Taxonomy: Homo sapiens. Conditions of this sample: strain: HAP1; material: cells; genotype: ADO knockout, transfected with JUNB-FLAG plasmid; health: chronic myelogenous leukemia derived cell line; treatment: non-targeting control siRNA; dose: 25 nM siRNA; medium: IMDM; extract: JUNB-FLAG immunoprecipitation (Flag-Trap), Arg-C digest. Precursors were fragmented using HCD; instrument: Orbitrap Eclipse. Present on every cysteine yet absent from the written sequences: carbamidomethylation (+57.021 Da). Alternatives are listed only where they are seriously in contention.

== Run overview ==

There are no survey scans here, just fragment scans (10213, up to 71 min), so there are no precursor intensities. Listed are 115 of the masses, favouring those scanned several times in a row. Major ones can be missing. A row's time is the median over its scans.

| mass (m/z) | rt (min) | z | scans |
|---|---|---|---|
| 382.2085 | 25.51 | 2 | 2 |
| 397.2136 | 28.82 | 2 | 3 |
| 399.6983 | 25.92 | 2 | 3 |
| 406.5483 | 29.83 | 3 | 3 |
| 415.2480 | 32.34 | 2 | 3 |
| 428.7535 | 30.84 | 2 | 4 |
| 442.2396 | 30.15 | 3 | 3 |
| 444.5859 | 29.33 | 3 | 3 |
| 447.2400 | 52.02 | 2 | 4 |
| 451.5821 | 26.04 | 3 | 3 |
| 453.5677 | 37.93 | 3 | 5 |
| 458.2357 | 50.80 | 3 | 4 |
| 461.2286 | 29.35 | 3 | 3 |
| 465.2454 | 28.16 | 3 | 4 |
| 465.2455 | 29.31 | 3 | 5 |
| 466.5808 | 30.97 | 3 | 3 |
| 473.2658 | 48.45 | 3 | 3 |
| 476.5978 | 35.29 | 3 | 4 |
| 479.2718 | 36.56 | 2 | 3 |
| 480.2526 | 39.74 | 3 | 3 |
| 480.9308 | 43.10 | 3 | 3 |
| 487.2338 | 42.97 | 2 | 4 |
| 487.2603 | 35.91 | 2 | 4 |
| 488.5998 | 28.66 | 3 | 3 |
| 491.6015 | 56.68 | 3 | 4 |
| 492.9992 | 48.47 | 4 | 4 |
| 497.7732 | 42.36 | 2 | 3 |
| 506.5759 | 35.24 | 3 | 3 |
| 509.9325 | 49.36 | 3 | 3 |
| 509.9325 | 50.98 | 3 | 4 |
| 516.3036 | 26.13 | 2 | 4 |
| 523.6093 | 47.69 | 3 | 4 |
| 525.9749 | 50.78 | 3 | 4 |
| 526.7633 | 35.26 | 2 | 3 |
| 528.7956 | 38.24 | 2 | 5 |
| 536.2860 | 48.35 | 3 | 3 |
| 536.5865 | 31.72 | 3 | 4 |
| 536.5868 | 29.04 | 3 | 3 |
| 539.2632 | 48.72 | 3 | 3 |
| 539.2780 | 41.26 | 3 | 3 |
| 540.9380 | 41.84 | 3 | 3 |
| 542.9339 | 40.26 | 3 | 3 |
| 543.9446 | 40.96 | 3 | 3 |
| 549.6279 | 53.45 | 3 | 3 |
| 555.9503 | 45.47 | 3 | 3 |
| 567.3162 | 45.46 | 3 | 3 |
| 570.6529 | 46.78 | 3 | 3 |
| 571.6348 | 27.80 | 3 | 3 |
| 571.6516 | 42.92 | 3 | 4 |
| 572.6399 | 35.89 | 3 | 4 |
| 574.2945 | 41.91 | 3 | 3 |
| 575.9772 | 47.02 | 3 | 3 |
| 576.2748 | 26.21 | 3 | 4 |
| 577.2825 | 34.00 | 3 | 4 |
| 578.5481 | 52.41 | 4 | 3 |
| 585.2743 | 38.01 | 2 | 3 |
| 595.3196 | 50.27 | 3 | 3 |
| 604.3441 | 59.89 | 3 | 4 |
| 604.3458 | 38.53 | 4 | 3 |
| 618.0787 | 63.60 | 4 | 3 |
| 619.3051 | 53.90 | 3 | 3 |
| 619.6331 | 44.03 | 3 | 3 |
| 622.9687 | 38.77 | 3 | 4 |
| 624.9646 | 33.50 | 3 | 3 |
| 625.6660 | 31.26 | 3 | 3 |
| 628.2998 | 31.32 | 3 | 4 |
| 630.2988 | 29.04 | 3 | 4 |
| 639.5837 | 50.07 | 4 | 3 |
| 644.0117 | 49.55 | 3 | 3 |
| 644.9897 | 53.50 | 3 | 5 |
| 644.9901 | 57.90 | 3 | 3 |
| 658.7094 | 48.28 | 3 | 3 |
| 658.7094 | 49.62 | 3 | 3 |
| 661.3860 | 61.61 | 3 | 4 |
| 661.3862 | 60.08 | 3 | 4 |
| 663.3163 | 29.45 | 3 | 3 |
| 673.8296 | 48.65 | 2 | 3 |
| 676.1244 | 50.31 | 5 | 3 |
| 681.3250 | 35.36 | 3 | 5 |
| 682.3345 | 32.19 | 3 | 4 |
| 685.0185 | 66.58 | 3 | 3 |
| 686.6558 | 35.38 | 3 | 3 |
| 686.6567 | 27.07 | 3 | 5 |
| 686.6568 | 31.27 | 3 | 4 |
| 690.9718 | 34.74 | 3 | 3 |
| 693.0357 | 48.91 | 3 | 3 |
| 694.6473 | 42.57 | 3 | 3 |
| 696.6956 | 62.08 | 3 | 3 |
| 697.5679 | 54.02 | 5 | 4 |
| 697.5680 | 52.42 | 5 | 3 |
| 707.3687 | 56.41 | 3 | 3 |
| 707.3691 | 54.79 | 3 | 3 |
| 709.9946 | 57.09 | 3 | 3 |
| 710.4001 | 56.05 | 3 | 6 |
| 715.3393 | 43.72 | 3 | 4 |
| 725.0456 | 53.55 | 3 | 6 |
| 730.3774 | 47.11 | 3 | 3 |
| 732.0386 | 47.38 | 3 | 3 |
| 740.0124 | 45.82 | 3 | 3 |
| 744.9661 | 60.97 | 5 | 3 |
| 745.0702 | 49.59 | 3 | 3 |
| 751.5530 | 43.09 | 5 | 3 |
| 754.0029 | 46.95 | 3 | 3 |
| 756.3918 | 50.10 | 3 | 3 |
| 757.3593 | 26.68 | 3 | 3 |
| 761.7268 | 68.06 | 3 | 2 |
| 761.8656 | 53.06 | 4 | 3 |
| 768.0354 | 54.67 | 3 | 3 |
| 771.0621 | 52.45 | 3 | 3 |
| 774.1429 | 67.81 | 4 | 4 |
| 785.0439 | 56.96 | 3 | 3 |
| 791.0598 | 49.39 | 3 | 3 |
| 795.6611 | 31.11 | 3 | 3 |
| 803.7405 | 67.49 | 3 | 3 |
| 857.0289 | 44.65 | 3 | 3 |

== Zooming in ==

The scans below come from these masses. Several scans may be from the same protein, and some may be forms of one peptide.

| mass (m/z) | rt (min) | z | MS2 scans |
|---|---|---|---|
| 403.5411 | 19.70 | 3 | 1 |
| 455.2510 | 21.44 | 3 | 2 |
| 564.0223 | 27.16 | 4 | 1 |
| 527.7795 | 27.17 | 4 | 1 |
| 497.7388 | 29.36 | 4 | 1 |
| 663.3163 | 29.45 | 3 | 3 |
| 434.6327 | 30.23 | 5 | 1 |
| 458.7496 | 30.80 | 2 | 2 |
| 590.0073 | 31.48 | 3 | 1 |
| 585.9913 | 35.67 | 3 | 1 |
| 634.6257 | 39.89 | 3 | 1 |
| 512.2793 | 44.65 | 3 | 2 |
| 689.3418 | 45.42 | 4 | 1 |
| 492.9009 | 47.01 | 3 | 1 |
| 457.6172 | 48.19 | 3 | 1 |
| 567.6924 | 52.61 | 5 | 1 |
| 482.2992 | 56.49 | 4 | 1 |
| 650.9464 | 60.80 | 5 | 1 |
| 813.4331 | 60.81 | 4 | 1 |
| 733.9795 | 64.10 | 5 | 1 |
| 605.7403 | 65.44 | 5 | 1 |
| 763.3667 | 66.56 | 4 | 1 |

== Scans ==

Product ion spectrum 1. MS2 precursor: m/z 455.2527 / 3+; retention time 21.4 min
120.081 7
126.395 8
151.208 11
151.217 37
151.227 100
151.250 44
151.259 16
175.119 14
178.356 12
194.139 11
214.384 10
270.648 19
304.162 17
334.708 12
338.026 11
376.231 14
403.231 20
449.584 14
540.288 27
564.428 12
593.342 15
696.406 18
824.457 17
Peaks accounted for:
mz,ion
175.119,y1 +R
304.162,y2 +E
403.231,y3 +V
540.288,y4 +H
270.648,y4++
696.406,b6
824.457,b7 +Q
Peptide: PSRELLQHVER
How sure: near certain
Protein: Cytosolic iron-sulfur assembly component 3 (CIAO3, Q9H6Q4)

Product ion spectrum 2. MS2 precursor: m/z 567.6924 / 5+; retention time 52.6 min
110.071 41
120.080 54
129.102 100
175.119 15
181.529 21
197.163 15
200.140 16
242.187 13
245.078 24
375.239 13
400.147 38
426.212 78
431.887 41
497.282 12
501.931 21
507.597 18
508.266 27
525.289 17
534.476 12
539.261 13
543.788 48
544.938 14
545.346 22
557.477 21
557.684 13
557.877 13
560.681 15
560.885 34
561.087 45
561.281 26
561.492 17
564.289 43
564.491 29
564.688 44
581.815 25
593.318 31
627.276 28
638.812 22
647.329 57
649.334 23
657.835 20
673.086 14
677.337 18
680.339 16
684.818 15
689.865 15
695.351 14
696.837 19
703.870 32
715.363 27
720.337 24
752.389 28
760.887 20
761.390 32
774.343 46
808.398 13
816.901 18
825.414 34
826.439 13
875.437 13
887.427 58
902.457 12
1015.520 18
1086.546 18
Peaks accounted for:
mz,ion
400.147,y3 +HED
627.276,y5 +NI
774.343,y6 +F
887.427,y7 +L
1015.520,y8 +K
508.266,y8++
543.788,y9++ +A
593.318,y10++ +V
657.835,y11++ +E
242.187,b2 +KI
200.140,b5+++ +IKD
525.289,b9++
647.329,b11++ +ED
431.887,b11+++
703.870,b12++ +L
760.887,b13++ +N
507.597,b13+++
825.414,b14++ +E
245.078,y2-H2O
649.334,y11-NH3++
638.812,b11-NH3++
695.351,b12-NH3++
816.901,b14-NH3++
564.289,precursor-NH3^5
110.071,imm(H)
120.080,imm(F)
564.491,precursor-NH3^5 13C
564.688,precursor-NH3^5 13C2
761.390,b13++ 13C
Peptide: KIIKDGEQHEDLNEVAKLFNIHED
How sure: near certain
Protein: Apoptosis-inducing factor 1, mitochondrial (AIFM1, O95831)

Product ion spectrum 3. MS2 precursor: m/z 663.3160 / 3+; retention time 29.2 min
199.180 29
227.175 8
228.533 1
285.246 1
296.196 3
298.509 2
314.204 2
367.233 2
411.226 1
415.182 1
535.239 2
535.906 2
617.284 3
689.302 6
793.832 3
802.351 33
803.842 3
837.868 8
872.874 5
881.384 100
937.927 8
Peaks accounted for:
mz,ion
617.284,y5
689.302,y11++
802.351,y13++ +PE
837.868,y14++ +A
881.384,y15++ +S
937.927,y16++ +I
227.175,b2 +II
314.204,b3 +S
793.832,y13-NH3++
872.874,y15-NH3++
296.196,b3-H2O
367.233,b4-H2O
199.180,a2
Peptide: IISAPEMRQESEQGPCR
How sure: very likely
Protein: Insulin-like growth factor-binding protein 5 (IGFBP5, P24593)

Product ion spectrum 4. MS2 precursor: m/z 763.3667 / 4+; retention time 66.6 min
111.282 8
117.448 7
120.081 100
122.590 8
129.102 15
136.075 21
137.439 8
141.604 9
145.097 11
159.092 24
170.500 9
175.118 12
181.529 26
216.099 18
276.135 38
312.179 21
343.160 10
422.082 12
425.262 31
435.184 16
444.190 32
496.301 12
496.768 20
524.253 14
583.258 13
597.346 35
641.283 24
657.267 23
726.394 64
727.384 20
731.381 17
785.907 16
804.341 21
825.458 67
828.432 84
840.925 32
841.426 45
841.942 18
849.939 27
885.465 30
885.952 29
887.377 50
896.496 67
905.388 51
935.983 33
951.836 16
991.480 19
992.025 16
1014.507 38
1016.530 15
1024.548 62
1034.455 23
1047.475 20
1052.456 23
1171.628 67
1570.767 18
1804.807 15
Peaks accounted for:
mz,ion
175.118,y1 +R
312.179,y2 +H
425.262,y3 +I
496.301,y4 +A
597.346,y5 +T
726.394,y6 +E
825.458,y7 +V
896.496,y8 +A
1024.548,y9 +Q
1171.628,y10 +F
785.907,y14++
849.939,y15++ +Q
885.465,y16++ +A
935.983,y17++ +T
657.267,b7
804.341,b8 +F
905.388,b9 +T
1052.456,b10 +F
840.925,y15-H2O++
841.426,y15-NH3++
991.480,y18-NH3++
887.377,b9-H2O
1034.455,b10-H2O
276.135,int. FQ
343.160,int. NDI
524.253,int. FTFQ
120.081,imm(F)
Peptide: CPSGPGTFTFQTAQGNDIFQAVETAIHR
How sure: very likely
Protein: Docking protein 1 (DOK1, Q99704)

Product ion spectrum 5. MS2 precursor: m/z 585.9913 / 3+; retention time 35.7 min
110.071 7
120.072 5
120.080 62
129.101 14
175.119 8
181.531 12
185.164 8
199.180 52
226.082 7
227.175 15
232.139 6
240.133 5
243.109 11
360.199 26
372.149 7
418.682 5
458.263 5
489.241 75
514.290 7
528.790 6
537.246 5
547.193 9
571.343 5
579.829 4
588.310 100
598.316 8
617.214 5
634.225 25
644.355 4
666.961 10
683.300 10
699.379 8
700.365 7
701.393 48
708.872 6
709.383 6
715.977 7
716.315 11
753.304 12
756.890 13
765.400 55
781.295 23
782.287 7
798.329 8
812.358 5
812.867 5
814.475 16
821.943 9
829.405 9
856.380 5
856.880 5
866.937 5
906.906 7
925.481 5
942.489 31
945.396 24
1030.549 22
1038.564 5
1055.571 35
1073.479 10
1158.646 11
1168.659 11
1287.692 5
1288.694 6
Peaks accounted for:
mz,ion
175.119,y1 +R
232.139,y2 +G
360.199,y3 +Q
489.241,y4 +E
588.310,y5 +V
701.393,y6 +L
814.475,y7 +L
1030.549,y9 +SE
1158.646,y10 +K
579.829,y10++
1287.692,y11 +E
644.355,y11++
765.400,y13++ +NQ
821.943,y14++ +L
227.175,b2 +LL
598.316,b5 +NQE
942.489,b8 +KSE
1055.571,b9 +L
1168.659,b10 +L
699.379,y12-H2O++
756.890,y13-NH3++
709.383,b6-NH3
199.180,a2
243.109,int. NQ
372.149,int. NQE
458.263,int. KSEL
1288.694,y11 13C
Peptide: LLNQEKSELLVEQGR
How sure: near certain
Protein: DNA repair protein RAD50 (RAD50, Q92878)
Probably mixed in: CRDDSFFGETSHNYHKFDSEYER, charge 5, m/z 586.05; its peaks: b4 547.193, b5 634.225, y5 683.300, b6 781.295, y6 798.329, y7 945.396

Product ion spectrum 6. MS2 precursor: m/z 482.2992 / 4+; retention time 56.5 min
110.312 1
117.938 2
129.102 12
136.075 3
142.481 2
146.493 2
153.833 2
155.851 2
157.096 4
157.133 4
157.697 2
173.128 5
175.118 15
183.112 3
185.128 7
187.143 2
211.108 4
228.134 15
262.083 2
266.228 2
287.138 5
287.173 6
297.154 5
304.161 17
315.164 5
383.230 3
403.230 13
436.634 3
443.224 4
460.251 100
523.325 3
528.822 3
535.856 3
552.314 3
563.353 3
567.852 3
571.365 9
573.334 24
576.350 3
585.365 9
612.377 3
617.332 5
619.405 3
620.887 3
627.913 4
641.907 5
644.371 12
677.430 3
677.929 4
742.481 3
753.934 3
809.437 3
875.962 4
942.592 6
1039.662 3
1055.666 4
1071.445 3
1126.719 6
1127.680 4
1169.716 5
Peaks accounted for:
mz,ion
175.118,y1 +R
304.161,y2 +E
403.230,y3 +V
460.251,y4 +G
573.334,y5 +L
287.173,y5++
644.371,y6 +A
228.134,b2 +LN
315.164,b3 +S
1169.716,b11
585.365,b11++
641.907,b12++ +L
677.430,b13++ +A
287.138,y2-NH3
443.224,y4-NH3
211.108,b2-NH3
297.154,b3-H2O
129.102,int. GV-CO
157.096,int. GV
157.133,int. IA-CO
185.128,int. IA
677.929,b13++ 13C
Peptide: LNSIKKLSTIALALGVER
How sure: near certain
Protein: Serine/threonine-protein phosphatase 2A 65 kDa regulatory subunit A alpha isoform (PPP2R1A, P30153) (or a close relative)

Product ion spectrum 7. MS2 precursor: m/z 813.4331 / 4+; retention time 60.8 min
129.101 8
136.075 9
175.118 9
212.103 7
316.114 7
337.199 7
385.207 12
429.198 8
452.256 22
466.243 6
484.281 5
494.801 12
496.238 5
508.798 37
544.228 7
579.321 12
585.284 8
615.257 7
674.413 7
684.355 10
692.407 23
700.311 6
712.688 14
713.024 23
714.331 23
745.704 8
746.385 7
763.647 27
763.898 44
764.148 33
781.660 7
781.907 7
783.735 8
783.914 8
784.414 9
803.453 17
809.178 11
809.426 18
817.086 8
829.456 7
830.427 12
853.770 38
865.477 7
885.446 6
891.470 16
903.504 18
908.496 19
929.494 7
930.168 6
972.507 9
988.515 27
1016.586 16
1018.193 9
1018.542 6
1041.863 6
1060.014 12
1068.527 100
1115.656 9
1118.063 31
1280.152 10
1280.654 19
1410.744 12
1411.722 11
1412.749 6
Peaks accounted for:
mz,ion
175.118,y1 +R
674.413,y6
803.453,y7 +E
829.456,y14++
908.496,y16++ +SA
988.515,y17++ +C
1068.527,y18++ +C
712.688,y18+++
1118.063,y19++ +V
745.704,y19+++
1280.152,y22++ +PNL
853.770,y22+++
891.470,y23+++ +L
763.647,y26++++ +HEI
337.199,b3 +KAH
466.243,b4 +E
579.321,b5 +I
692.407,b6 +L
903.504,b8 +PN
452.256,b8++
1016.586,b9 +L
508.798,b9++
1115.656,b10 +V
1060.014,y18-NH3++
809.178,precursor-NH3++++
212.103,int. PN
713.024,y18+++ 13C
763.898,y26++++ 13C
764.148,y26++++ 13C2
809.426,precursor-NH3++++ 13C
1280.654,y22++ 13C
Peptide: KAHEILPNLVCCSAKNLRDIDEVSSLLR
How sure: very likely
Protein: T-complex protein 1 subunit theta (CCT8, P50990)

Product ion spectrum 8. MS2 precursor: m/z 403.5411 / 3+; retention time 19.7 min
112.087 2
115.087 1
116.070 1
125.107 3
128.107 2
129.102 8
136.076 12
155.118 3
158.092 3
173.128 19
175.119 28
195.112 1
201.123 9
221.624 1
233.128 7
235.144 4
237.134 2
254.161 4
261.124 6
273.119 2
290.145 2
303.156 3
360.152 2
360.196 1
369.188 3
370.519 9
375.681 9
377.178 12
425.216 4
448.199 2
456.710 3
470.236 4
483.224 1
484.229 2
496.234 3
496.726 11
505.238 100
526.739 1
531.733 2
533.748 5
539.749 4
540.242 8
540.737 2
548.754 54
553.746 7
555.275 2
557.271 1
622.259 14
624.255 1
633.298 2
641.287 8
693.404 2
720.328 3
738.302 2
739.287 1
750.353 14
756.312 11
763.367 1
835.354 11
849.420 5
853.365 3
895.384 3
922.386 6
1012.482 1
Peaks accounted for:
mz,ion
175.119,y1 +R
622.259,y5
750.353,y6 +K
375.681,y6++
849.420,y7 +V
425.216,y7++
1012.482,y8 +Y
555.275,y9++ +P
370.519,y9+++
360.196,b3 +VPY
158.092,y1-NH3
112.087,imm(R-NH3)
136.076,imm(Y)
Peptide: VPYVKGCTER
How sure: near certain
Protein: Kinesin-1 heavy chain (KIF5B, P33176) (or a close relative)
Probably mixed in: LSPRDTYSDR, charge 3, m/z 403.87; its peaks: b2 201.123, y2 290.145, y3 377.178, y4 540.242, y5 641.287, y6 756.312

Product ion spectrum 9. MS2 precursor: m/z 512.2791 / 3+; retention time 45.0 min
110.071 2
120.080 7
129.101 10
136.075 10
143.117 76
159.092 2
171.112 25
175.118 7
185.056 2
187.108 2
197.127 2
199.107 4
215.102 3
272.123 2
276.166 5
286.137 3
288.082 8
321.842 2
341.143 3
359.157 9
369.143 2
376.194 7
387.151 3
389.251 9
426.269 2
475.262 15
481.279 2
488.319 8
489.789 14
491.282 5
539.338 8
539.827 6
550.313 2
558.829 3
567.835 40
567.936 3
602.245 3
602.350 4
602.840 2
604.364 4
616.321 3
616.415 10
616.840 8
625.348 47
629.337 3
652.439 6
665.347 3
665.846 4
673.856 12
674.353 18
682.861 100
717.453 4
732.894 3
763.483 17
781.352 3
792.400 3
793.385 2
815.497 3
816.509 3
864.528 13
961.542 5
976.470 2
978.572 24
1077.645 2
Peaks accounted for:
mz,ion
175.118,y1 +R
276.166,y2 +T
389.251,y3 +L
488.319,y4 +V
616.415,y5 +K
763.483,y6 +F
864.528,y7 +T
978.572,y8 +N
489.789,y8++
1077.645,y9 +V
567.835,y10++ +G
625.348,y11++ +D
682.861,y12++ +D
171.112,b2 +AV
286.137,b3 +D
961.542,y8-NH3
481.279,y8-NH3++
558.829,y10-H2O++
616.840,y11-NH3++
673.856,y12-H2O++
674.353,y12-NH3++
143.117,a2
187.108,int. VD-CO
215.102,int. VD
272.123,int. DGV
288.082,int. DDG
387.151,int. VDDG
120.080,imm(F)
Peptide: AVDDGVNTFKVLTR
How sure: near certain
Protein: T-complex protein 1 subunit theta (CCT8, P50990)

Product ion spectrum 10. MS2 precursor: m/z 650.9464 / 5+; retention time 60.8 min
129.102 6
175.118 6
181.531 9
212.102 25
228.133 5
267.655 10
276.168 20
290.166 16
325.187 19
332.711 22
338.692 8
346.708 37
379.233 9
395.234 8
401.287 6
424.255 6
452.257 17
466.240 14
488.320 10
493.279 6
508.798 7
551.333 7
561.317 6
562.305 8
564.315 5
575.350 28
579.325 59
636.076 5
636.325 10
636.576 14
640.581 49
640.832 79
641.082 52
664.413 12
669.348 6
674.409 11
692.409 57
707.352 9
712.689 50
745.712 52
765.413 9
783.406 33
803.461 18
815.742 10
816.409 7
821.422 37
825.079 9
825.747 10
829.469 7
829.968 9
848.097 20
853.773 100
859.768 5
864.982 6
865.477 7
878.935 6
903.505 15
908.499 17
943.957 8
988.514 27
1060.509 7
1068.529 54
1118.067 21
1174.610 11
Same neutral mass as scan 7, at another charge and at about the same time. Recurring here: that scan's y14++, y16++, y17++, y18++, y18+++, y19++, y19+++ and y22+++.
Peaks accounted for:
mz,ion
175.118,y1 +R
401.287,y3 +LL
488.320,y4 +S
575.350,y5 +S
803.461,y7 +EV
765.413,y13++
829.469,y14++ +K
864.982,y15++ +A
908.499,y16++ +S
988.514,y17++ +C
1068.529,y18++ +C
712.689,y18+++
1118.067,y19++ +V
745.712,y19+++
1174.610,y20++ +L
783.406,y20+++
821.422,y21+++ +N
853.773,y22+++ +P
466.240,b4
579.325,b5 +I
290.166,b5++
692.409,b6 +L
346.708,b6++
395.234,b7++ +P
903.505,b8 +N
452.257,b8++
508.798,b9++ +L
859.768,b22+++
561.317,b5-H2O
551.333,a5
664.413,a6
212.102,int. PN
228.133,int. NL
325.187,int. LPN
424.255,int. PNLV
493.279,int. HEIL
829.968,y14++ 13C
865.477,y15++ 13C
Peptide: KAHEILPNLVCCSAKNLRDIDEVSSLLR
How sure: near certain
Protein: T-complex protein 1 subunit theta (CCT8, P50990)

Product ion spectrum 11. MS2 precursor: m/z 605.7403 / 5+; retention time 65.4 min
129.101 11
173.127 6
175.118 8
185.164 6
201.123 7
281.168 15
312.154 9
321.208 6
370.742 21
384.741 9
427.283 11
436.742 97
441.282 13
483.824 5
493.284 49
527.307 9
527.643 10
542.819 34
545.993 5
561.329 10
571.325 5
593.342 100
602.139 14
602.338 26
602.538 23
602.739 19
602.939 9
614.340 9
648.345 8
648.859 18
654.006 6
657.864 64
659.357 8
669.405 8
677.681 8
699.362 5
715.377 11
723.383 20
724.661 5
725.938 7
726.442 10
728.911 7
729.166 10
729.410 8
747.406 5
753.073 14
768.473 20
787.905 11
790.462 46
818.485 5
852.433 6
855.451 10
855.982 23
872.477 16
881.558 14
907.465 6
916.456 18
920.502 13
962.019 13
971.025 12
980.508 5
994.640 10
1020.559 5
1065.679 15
Peaks accounted for: -
Peptide: none found

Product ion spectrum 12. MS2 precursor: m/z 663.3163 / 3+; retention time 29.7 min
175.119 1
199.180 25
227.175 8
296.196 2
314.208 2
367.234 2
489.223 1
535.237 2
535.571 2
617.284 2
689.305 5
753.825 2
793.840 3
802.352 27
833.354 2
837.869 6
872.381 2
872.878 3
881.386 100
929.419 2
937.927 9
The same precursor as scan 3 and at about the same time. The peaks in common include that scan's b2, b3, y5, y11++, y13++, y14++, y15++ and y16++.
Peaks accounted for:
mz,ion
175.119,y1 +R
489.223,y4 +GPC
617.284,y5 +Q
833.354,y7 +SE
689.305,y11++
753.825,y12++ +E
802.352,y13++ +P
837.869,y14++ +A
881.386,y15++ +S
937.927,y16++ +I
227.175,b2 +II
314.208,b3 +S
793.840,y13-NH3++
872.381,y15-H2O++
872.878,y15-NH3++
929.419,y16-NH3++
296.196,b3-H2O
367.234,b4-H2O
199.180,a2
Peptide: IISAPEMRQESEQGPCR
How sure: near certain
Protein: Insulin-like growth factor-binding protein 5 (IGFBP5, P24593)

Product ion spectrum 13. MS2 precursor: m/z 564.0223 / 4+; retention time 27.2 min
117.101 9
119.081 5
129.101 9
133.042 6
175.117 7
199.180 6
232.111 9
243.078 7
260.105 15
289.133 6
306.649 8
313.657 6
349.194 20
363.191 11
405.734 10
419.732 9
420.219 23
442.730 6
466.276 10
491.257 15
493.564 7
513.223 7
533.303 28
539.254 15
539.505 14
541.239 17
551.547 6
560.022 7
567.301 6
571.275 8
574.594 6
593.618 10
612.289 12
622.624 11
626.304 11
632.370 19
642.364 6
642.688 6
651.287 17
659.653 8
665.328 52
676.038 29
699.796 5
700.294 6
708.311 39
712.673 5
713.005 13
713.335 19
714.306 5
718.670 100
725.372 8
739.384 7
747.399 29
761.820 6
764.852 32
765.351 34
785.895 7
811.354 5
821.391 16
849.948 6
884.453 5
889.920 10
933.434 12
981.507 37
Peaks accounted for:
mz,ion
175.117,y1 +R
420.219,y4 +SGT
533.303,y5 +L
632.370,y6 +V
747.399,y7 +D
884.453,y8 +H
442.730,y8++
981.507,y9 +P
491.257,y9++
571.275,y10++ +C
651.287,y11++ +C
708.311,y12++ +N
764.852,y13++ +L
821.391,y14++ +L
889.920,y15++ +H
593.618,y15+++
933.434,y16++ +S
622.624,y16+++
665.328,y17+++ +K
718.670,y18+++ +C
539.254,y18++++
260.105,b2 +VC
612.289,b5 +KSH
306.649,b5++
725.372,b6 +L
363.191,b6++
419.732,b7++ +L
811.354,b13++
541.239,b13+++
699.796,y12-NH3++
232.111,a2
289.133,int. CK
466.276,int. KSHL
513.223,int. CKSH
133.042,imm(C(cam))
539.505,y18++++ 13C
700.294,y12-NH3++ 13C
765.351,y13++ 13C
Peptide: VCKSHLLNCCPHDVLSGTR
How sure: near certain
Protein: Putative RNA-binding protein Luc7-like 2 (LUC7L2, Q9Y383)

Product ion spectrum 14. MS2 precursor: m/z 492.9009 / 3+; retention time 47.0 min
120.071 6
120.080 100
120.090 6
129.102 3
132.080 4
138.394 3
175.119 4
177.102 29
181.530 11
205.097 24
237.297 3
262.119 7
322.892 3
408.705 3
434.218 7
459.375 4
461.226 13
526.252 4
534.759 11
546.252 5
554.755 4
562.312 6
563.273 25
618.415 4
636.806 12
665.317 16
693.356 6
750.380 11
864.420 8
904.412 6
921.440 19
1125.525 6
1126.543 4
Peaks accounted for:
mz,ion
175.119,y1 +R
434.218,y3 +QM
562.312,y4 +K
693.356,y5 +M
750.380,y6 +G
864.420,y7 +N
921.440,y8 +G
461.226,y8++
534.759,y9++ +F
1125.525,y10 +G
563.273,y10++
636.806,y11++ +F
665.317,y12++ +G
205.097,b2 +FG
904.412,y8-NH3
526.252,y9-NH3++
554.755,y10-NH3++
177.102,a2
262.119,int. GFG
120.080,imm(F)
Peptide: FGFGFGNGMKQMR
How sure: near certain
Protein: A-kinase anchor protein 8-like (AKAP8L, Q9ULX6)

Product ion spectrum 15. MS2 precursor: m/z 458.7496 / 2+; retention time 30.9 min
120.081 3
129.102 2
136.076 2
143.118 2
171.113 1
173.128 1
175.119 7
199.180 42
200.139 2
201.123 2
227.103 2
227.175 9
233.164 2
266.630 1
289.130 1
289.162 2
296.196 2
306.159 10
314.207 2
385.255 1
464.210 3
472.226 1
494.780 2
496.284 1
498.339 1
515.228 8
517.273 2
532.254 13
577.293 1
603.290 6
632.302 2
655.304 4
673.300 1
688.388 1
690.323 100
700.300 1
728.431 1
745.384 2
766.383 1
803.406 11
Against scan 3, the neutral mass is about 1071.44 Da lighter. The peaks in common include scan 3's b2 and b3. Shifted by that mass, divided by the ion's charge: scan 3's y13++ to 266.630 (y4++ here).
Peaks accounted for:
mz,ion
175.119,y1 +R
306.159,y2 +M
532.254,y4 +PE
266.630,y4++
603.290,y5 +A
690.323,y6 +S
803.406,y7 +I
227.175,b2 +II
314.207,b3 +S
289.130,y2-NH3
515.228,y4-NH3
673.300,y6-NH3
296.196,b3-H2O
199.180,a2
173.128,int. IS-CO
201.123,int. IS
227.103,int. PE
Peptide: IISAPEMR
How sure: near certain
Protein: Insulin-like growth factor-binding protein 5 (IGFBP5, P24593)

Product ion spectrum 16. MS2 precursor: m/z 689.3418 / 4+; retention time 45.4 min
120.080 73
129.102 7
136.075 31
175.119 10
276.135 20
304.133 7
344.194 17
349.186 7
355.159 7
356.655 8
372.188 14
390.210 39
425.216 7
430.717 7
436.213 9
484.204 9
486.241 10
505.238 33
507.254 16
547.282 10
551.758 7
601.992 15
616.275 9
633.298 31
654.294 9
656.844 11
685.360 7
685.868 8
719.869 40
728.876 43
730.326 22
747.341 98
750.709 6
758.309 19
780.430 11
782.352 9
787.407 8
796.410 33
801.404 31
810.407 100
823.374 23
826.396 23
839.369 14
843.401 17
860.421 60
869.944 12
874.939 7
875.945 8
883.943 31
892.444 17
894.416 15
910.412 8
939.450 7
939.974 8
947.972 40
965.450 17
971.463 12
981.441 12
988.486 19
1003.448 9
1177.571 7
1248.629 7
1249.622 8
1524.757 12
Peaks accounted for:
mz,ion
175.119,y1 +R
390.210,y4 +GGT
505.238,y5 +D
633.298,y6 +Q
747.341,y7 +N
860.421,y8 +I
430.717,y8++
988.486,y9 +Q
372.188,b5
656.844,b13++
685.360,b14++ +G
728.876,b15++ +S
810.407,b16++ +Y
883.943,b17++ +F
947.972,b18++ +Q
750.709,b21+++ +INQ
616.275,y6-NH3
843.401,y8-NH3
971.463,y9-NH3
425.216,b6-H2O
719.869,b15-H2O++
801.404,b16-H2O++
874.939,b17-H2O++
939.450,b18-NH3++
344.194,a5
276.135,int. FQ
120.080,imm(F)
136.075,imm(Y)
685.868,b14++ 13C
Peptide: AGSGVAKIRIEDDGSYFQINQDGGTR
How sure: very likely
Protein: Cytosolic iron-sulfur assembly component 3 (CIAO3, Q9H6Q4)

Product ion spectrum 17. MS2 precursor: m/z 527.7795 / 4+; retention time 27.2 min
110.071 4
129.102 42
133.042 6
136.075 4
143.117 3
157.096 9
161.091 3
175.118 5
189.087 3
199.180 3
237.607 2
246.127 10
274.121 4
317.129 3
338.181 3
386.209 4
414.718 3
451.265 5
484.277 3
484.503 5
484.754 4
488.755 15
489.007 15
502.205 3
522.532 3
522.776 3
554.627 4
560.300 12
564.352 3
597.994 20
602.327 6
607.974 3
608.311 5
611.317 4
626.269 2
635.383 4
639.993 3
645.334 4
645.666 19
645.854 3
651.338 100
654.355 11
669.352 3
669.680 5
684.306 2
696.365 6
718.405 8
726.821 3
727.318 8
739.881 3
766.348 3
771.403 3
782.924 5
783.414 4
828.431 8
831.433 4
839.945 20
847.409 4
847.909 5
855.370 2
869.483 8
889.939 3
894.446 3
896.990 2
Peaks accounted for:
mz,ion
175.118,y1 +R
451.265,y7++
654.355,y10++ +SYR
718.405,y11++ +K
782.924,y12++ +E
839.945,y13++ +N
560.300,y13+++
597.994,y14+++ +L
651.338,y15+++ +C
488.755,y15++++
157.096,b2 +GV
317.129,b3 +C
602.327,b15+++
645.334,b16+++ +E
645.854,y10-NH3++
831.433,y13-NH3++
894.446,b15-NH3++
129.102,a2
246.127,int. CL-CO
274.121,int. CL
133.042,imm(C(cam))
136.075,imm(Y)
489.007,y15++++ 13C
Peptide: GVCLNEKSYREQVKIER
How sure: near certain
Protein: Insulin-like growth factor-binding protein 5 (IGFBP5, P24593)

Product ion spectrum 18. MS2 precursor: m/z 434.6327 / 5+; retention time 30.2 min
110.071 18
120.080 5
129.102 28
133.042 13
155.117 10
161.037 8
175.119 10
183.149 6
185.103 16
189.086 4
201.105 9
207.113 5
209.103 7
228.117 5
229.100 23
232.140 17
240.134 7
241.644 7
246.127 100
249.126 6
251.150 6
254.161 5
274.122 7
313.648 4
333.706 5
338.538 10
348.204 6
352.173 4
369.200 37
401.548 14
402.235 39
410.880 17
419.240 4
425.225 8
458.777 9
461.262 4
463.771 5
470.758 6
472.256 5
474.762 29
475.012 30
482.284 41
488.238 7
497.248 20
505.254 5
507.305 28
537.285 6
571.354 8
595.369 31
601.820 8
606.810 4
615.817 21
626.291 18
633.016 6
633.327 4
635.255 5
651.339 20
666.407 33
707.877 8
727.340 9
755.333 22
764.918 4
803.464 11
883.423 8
Peaks accounted for:
mz,ion
175.119,y1 +R
232.140,y2 +G
369.200,y3 +H
185.103,y3++
482.284,y4 +L
241.644,y4++
595.369,y5 +L
666.407,y6 +A
333.706,y6++
803.464,y7 +H
402.235,y7++
458.777,y8++ +L
507.305,y9++ +P
338.538,y9+++
571.354,y10++ +K
274.122,b2 +CL
352.173,y3-NH3
133.042,a1
246.127,a2
209.103,int. HA
251.150,int. LH
254.161,int. PR
348.204,int. PLH
419.240,int. PLHA
497.248,int. PRQD
626.291,int. PRQDE
755.333,int. PRQDEE
110.071,imm(H)
Peptide: CLPRQDEEKPLHALLHGR
How sure: near certain
Protein: Insulin-like growth factor-binding protein 5 (IGFBP5, P24593)

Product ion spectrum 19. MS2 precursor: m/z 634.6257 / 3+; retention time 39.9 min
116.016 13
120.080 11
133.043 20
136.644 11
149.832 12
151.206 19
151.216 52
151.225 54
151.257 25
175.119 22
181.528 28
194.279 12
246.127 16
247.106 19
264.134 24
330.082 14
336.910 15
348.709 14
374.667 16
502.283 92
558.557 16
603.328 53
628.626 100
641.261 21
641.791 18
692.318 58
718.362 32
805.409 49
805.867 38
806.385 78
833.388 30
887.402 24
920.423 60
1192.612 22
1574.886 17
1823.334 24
Peaks accounted for:
mz,ion
175.119,y1 +R
502.283,y4 +PMV
603.328,y5 +T
718.362,y6 +D
833.388,y7 +D
920.423,y8 +S
805.867,y13++
887.402,y14++ +Y
692.318,b5-NH3
805.409,b6-NH3
641.261,b10-H2O++
264.134,a2
628.626,precursor-H2O+++
120.080,imm(F)
133.043,imm(C(cam))
Peptide: QYFRNLCSDDTPMVR
How sure: near certain
Protein: Serine/threonine-protein phosphatase 2A 65 kDa regulatory subunit A alpha isoform (PPP2R1A, P30153)

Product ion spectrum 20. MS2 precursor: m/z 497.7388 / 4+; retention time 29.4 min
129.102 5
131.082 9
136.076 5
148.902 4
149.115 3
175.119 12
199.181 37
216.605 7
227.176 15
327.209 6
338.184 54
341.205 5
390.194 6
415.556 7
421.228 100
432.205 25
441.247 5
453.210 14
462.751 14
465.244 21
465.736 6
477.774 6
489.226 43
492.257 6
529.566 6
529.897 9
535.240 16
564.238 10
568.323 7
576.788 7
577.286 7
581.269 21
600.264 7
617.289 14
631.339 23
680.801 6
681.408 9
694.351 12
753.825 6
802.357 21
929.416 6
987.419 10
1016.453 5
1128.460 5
The same neutral mass as scan 3, at another charge and at about the same time. Shared peaks include scan 3's b2, y5 and y13++.
Peaks accounted for:
mz,ion
175.119,y1 +R
432.205,y3 +PC
216.605,y3++
489.226,y4 +G
617.289,y5 +Q
753.825,y12++
802.357,y13++ +P
535.240,y13+++
227.176,b2 +II
600.264,y5-NH3
680.801,y11-NH3++
929.416,y16-NH3++
199.181,a2
Peptide: IISAPEMRQESEQGPCR
How sure: very likely
Protein: Insulin-like growth factor-binding protein 5 (IGFBP5, P24593)

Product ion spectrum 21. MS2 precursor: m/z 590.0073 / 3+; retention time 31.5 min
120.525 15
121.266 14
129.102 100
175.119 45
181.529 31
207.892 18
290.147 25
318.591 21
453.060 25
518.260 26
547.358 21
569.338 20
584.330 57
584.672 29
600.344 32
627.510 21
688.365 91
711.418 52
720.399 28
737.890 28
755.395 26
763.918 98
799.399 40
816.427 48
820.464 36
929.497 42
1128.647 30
Peaks accounted for:
mz,ion
175.119,y1 +R
290.147,y2 +D
518.260,y4 +DL
688.365,y6 +GI
816.427,y7 +Q
929.497,y8 +L
1128.647,y10 +AK
600.344,y11++ +A
763.918,y14++ +AQQ
820.464,y15++ +I
569.338,b5
711.418,b7 +AA
799.399,y7-NH3
755.395,y14-NH3++
584.330,precursor-NH3+++
Peptide: KIAQQAAKLQGIDLDR
How sure: near certain
Protein: DNA repair protein RAD50 (RAD50, Q92878)

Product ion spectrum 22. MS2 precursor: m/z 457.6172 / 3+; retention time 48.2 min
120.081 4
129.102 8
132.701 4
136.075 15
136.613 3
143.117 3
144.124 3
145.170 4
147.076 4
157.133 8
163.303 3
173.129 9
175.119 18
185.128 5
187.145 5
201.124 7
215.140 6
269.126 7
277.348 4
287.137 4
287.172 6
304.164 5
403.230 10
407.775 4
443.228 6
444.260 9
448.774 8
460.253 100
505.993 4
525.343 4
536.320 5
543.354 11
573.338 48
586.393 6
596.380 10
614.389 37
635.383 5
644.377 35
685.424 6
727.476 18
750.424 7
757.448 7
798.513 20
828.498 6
Compared with scan 6, the neutral mass is about 555.34 Da lighter. The peaks in common include scan 6's y1, y2, y3, y4, y5, y5++ and y6. Moved by the same mass: scan 6's b11 to 614.389 (b6 here).
Peaks accounted for:
mz,ion
175.119,y1 +R
304.164,y2 +E
403.230,y3 +V
460.253,y4 +G
573.338,y5 +L
287.172,y5++
644.377,y6 +A
757.448,y7 +L
828.498,y8 +A
543.354,b5
614.389,b6 +A
727.476,b7 +L
798.513,b8 +A
287.137,y2-NH3
443.228,y4-NH3
525.343,b5-H2O
596.380,b6-H2O
586.393,a6
157.133,int. IA-CO
173.129,int. LS-CO
185.128,int. IA
187.145,int. TI-CO
201.124,int. LS
215.140,int. TI
Peptide: KLSTIALALGVER
How sure: near certain
Protein: Serine/threonine-protein phosphatase 2A 65 kDa regulatory subunit A alpha isoform (PPP2R1A, P30153) (or a close relative)

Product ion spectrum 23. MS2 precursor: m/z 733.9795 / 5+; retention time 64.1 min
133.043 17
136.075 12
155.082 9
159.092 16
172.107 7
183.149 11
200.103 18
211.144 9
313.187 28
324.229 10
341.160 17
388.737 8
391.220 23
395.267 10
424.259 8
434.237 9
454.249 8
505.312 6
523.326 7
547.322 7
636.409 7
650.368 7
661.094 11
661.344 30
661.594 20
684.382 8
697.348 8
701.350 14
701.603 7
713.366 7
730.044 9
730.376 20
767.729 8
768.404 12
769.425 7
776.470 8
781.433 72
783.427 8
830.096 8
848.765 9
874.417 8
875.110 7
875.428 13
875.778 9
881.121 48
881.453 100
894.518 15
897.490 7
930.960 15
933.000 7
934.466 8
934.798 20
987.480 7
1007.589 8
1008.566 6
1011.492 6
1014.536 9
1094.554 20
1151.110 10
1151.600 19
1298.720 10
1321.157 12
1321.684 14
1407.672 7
Peaks accounted for:
mz,ion
434.237,y4
547.322,y5 +I
684.382,y6 +H
781.433,y7 +P
391.220,y7++
894.518,y8 +L
1007.589,y9 +I
1298.720,y12 +GSF
897.490,y16++
933.000,y17++ +A
1014.536,y18++ +Y
1094.554,y19++ +C
730.044,y19+++
1151.110,y20++ +I
767.729,y20+++
848.765,y22+++ +GW
1321.157,y23++ +P
881.121,y23+++
934.466,y24+++ +C
200.103,b2 +QA
313.187,b3 +L
523.326,b5 +PL
636.409,b6 +L
505.312,b5-H2O
776.470,b8-H2O
172.107,a2
730.376,precursor-H2O^5
155.082,int. PG
183.149,int. LP-CO
211.144,int. LP
324.229,int. LPL
341.160,int. PGW
395.267,int. ALPL
454.249,int. PGWI
133.043,imm(C(cam))
136.075,imm(Y)
159.092,imm(W)
881.453,y23+++ 13C
934.798,y24+++ 13C
Peptide: QALPLLASACPGWICYAEKTHGSFILPHISTAR
How sure: near certain
Protein: Cytosolic iron-sulfur assembly component 3 (CIAO3, Q9H6Q4)

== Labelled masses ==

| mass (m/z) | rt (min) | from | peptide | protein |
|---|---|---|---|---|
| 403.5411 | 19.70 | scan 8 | VPYVKGCTER | KIF5B (or a close relative) |
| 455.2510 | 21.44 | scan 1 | PSRELLQHVER | CIAO3 |
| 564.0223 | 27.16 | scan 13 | VCKSHLLNCCPHDVLSGTR | LUC7L2 |
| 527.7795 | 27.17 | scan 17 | GVCLNEKSYREQVKIER | IGFBP5 |
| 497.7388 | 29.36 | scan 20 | IISAPEMRQESEQGPCR | IGFBP5 |
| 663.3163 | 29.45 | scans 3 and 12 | IISAPEMRQESEQGPCR | IGFBP5 |
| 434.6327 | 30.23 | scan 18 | CLPRQDEEKPLHALLHGR | IGFBP5 |
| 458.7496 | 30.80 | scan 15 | IISAPEMR | IGFBP5 |
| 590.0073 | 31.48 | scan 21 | KIAQQAAKLQGIDLDR | RAD50 |
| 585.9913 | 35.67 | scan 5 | LLNQEKSELLVEQGR | RAD50 |
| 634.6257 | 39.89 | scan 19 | QYFRNLCSDDTPMVR | PPP2R1A |
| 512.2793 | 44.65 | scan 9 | AVDDGVNTFKVLTR | CCT8 |
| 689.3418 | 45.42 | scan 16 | AGSGVAKIRIEDDGSYFQINQDGGTR | CIAO3 |
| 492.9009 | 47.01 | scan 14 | FGFGFGNGMKQMR | AKAP8L |
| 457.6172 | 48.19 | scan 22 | KLSTIALALGVER | PPP2R1A (or a close relative) |
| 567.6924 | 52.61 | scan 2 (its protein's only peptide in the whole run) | KIIKDGEQHEDLNEVAKLFNIHED | AIFM1 (rests on one peptide) |
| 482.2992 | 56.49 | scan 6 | LNSIKKLSTIALALGVER | PPP2R1A (or a close relative) |
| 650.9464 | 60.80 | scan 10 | KAHEILPNLVCCSAKNLRDIDEVSSLLR | CCT8 |
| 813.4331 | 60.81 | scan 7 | KAHEILPNLVCCSAKNLRDIDEVSSLLR | CCT8 |
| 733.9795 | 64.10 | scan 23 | QALPLLASACPGWICYAEKTHGSFILPHISTAR | CIAO3 |
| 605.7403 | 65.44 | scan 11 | unassigned | - |
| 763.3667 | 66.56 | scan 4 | CPSGPGTFTFQTAQGNDIFQAVETAIHR | DOK1 |

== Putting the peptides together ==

- Scans 1, 16 and 23: 3 peptides of Cytosolic iron-sulfur assembly component 3 (CIAO3, Q9H6Q4). These scans cover residues 34-59, 181-213 and 412-422 of its 476 residues.
- Scans 3, 12, 15, 17, 18 and 20: 4 peptides of Insulin-like growth factor-binding protein 5 (IGFBP5, P24593). These scans cover residues 80-114 and 177-193 of its 272 residues.
- Scans 5 and 21: 2 peptides of DNA repair protein RAD50 (RAD50, Q92878). These scans cover residues 338-352 and 808-823 of its 1312 residues.
- Scans 6, 19 and 22: 3 peptides of Serine/threonine-protein phosphatase 2A 65 kDa regulatory subunit A alpha isoform (PPP2R1A, P30153). These scans cover residues 29-46 and 168-182 of its 589 residues. 2 of the peptides could also come from a close relative.
- Scans 7, 9 and 10: 2 peptides of T-complex protein 1 subunit theta (CCT8, P50990). These scans cover residues 138-165 and 391-404 of its 548 residues.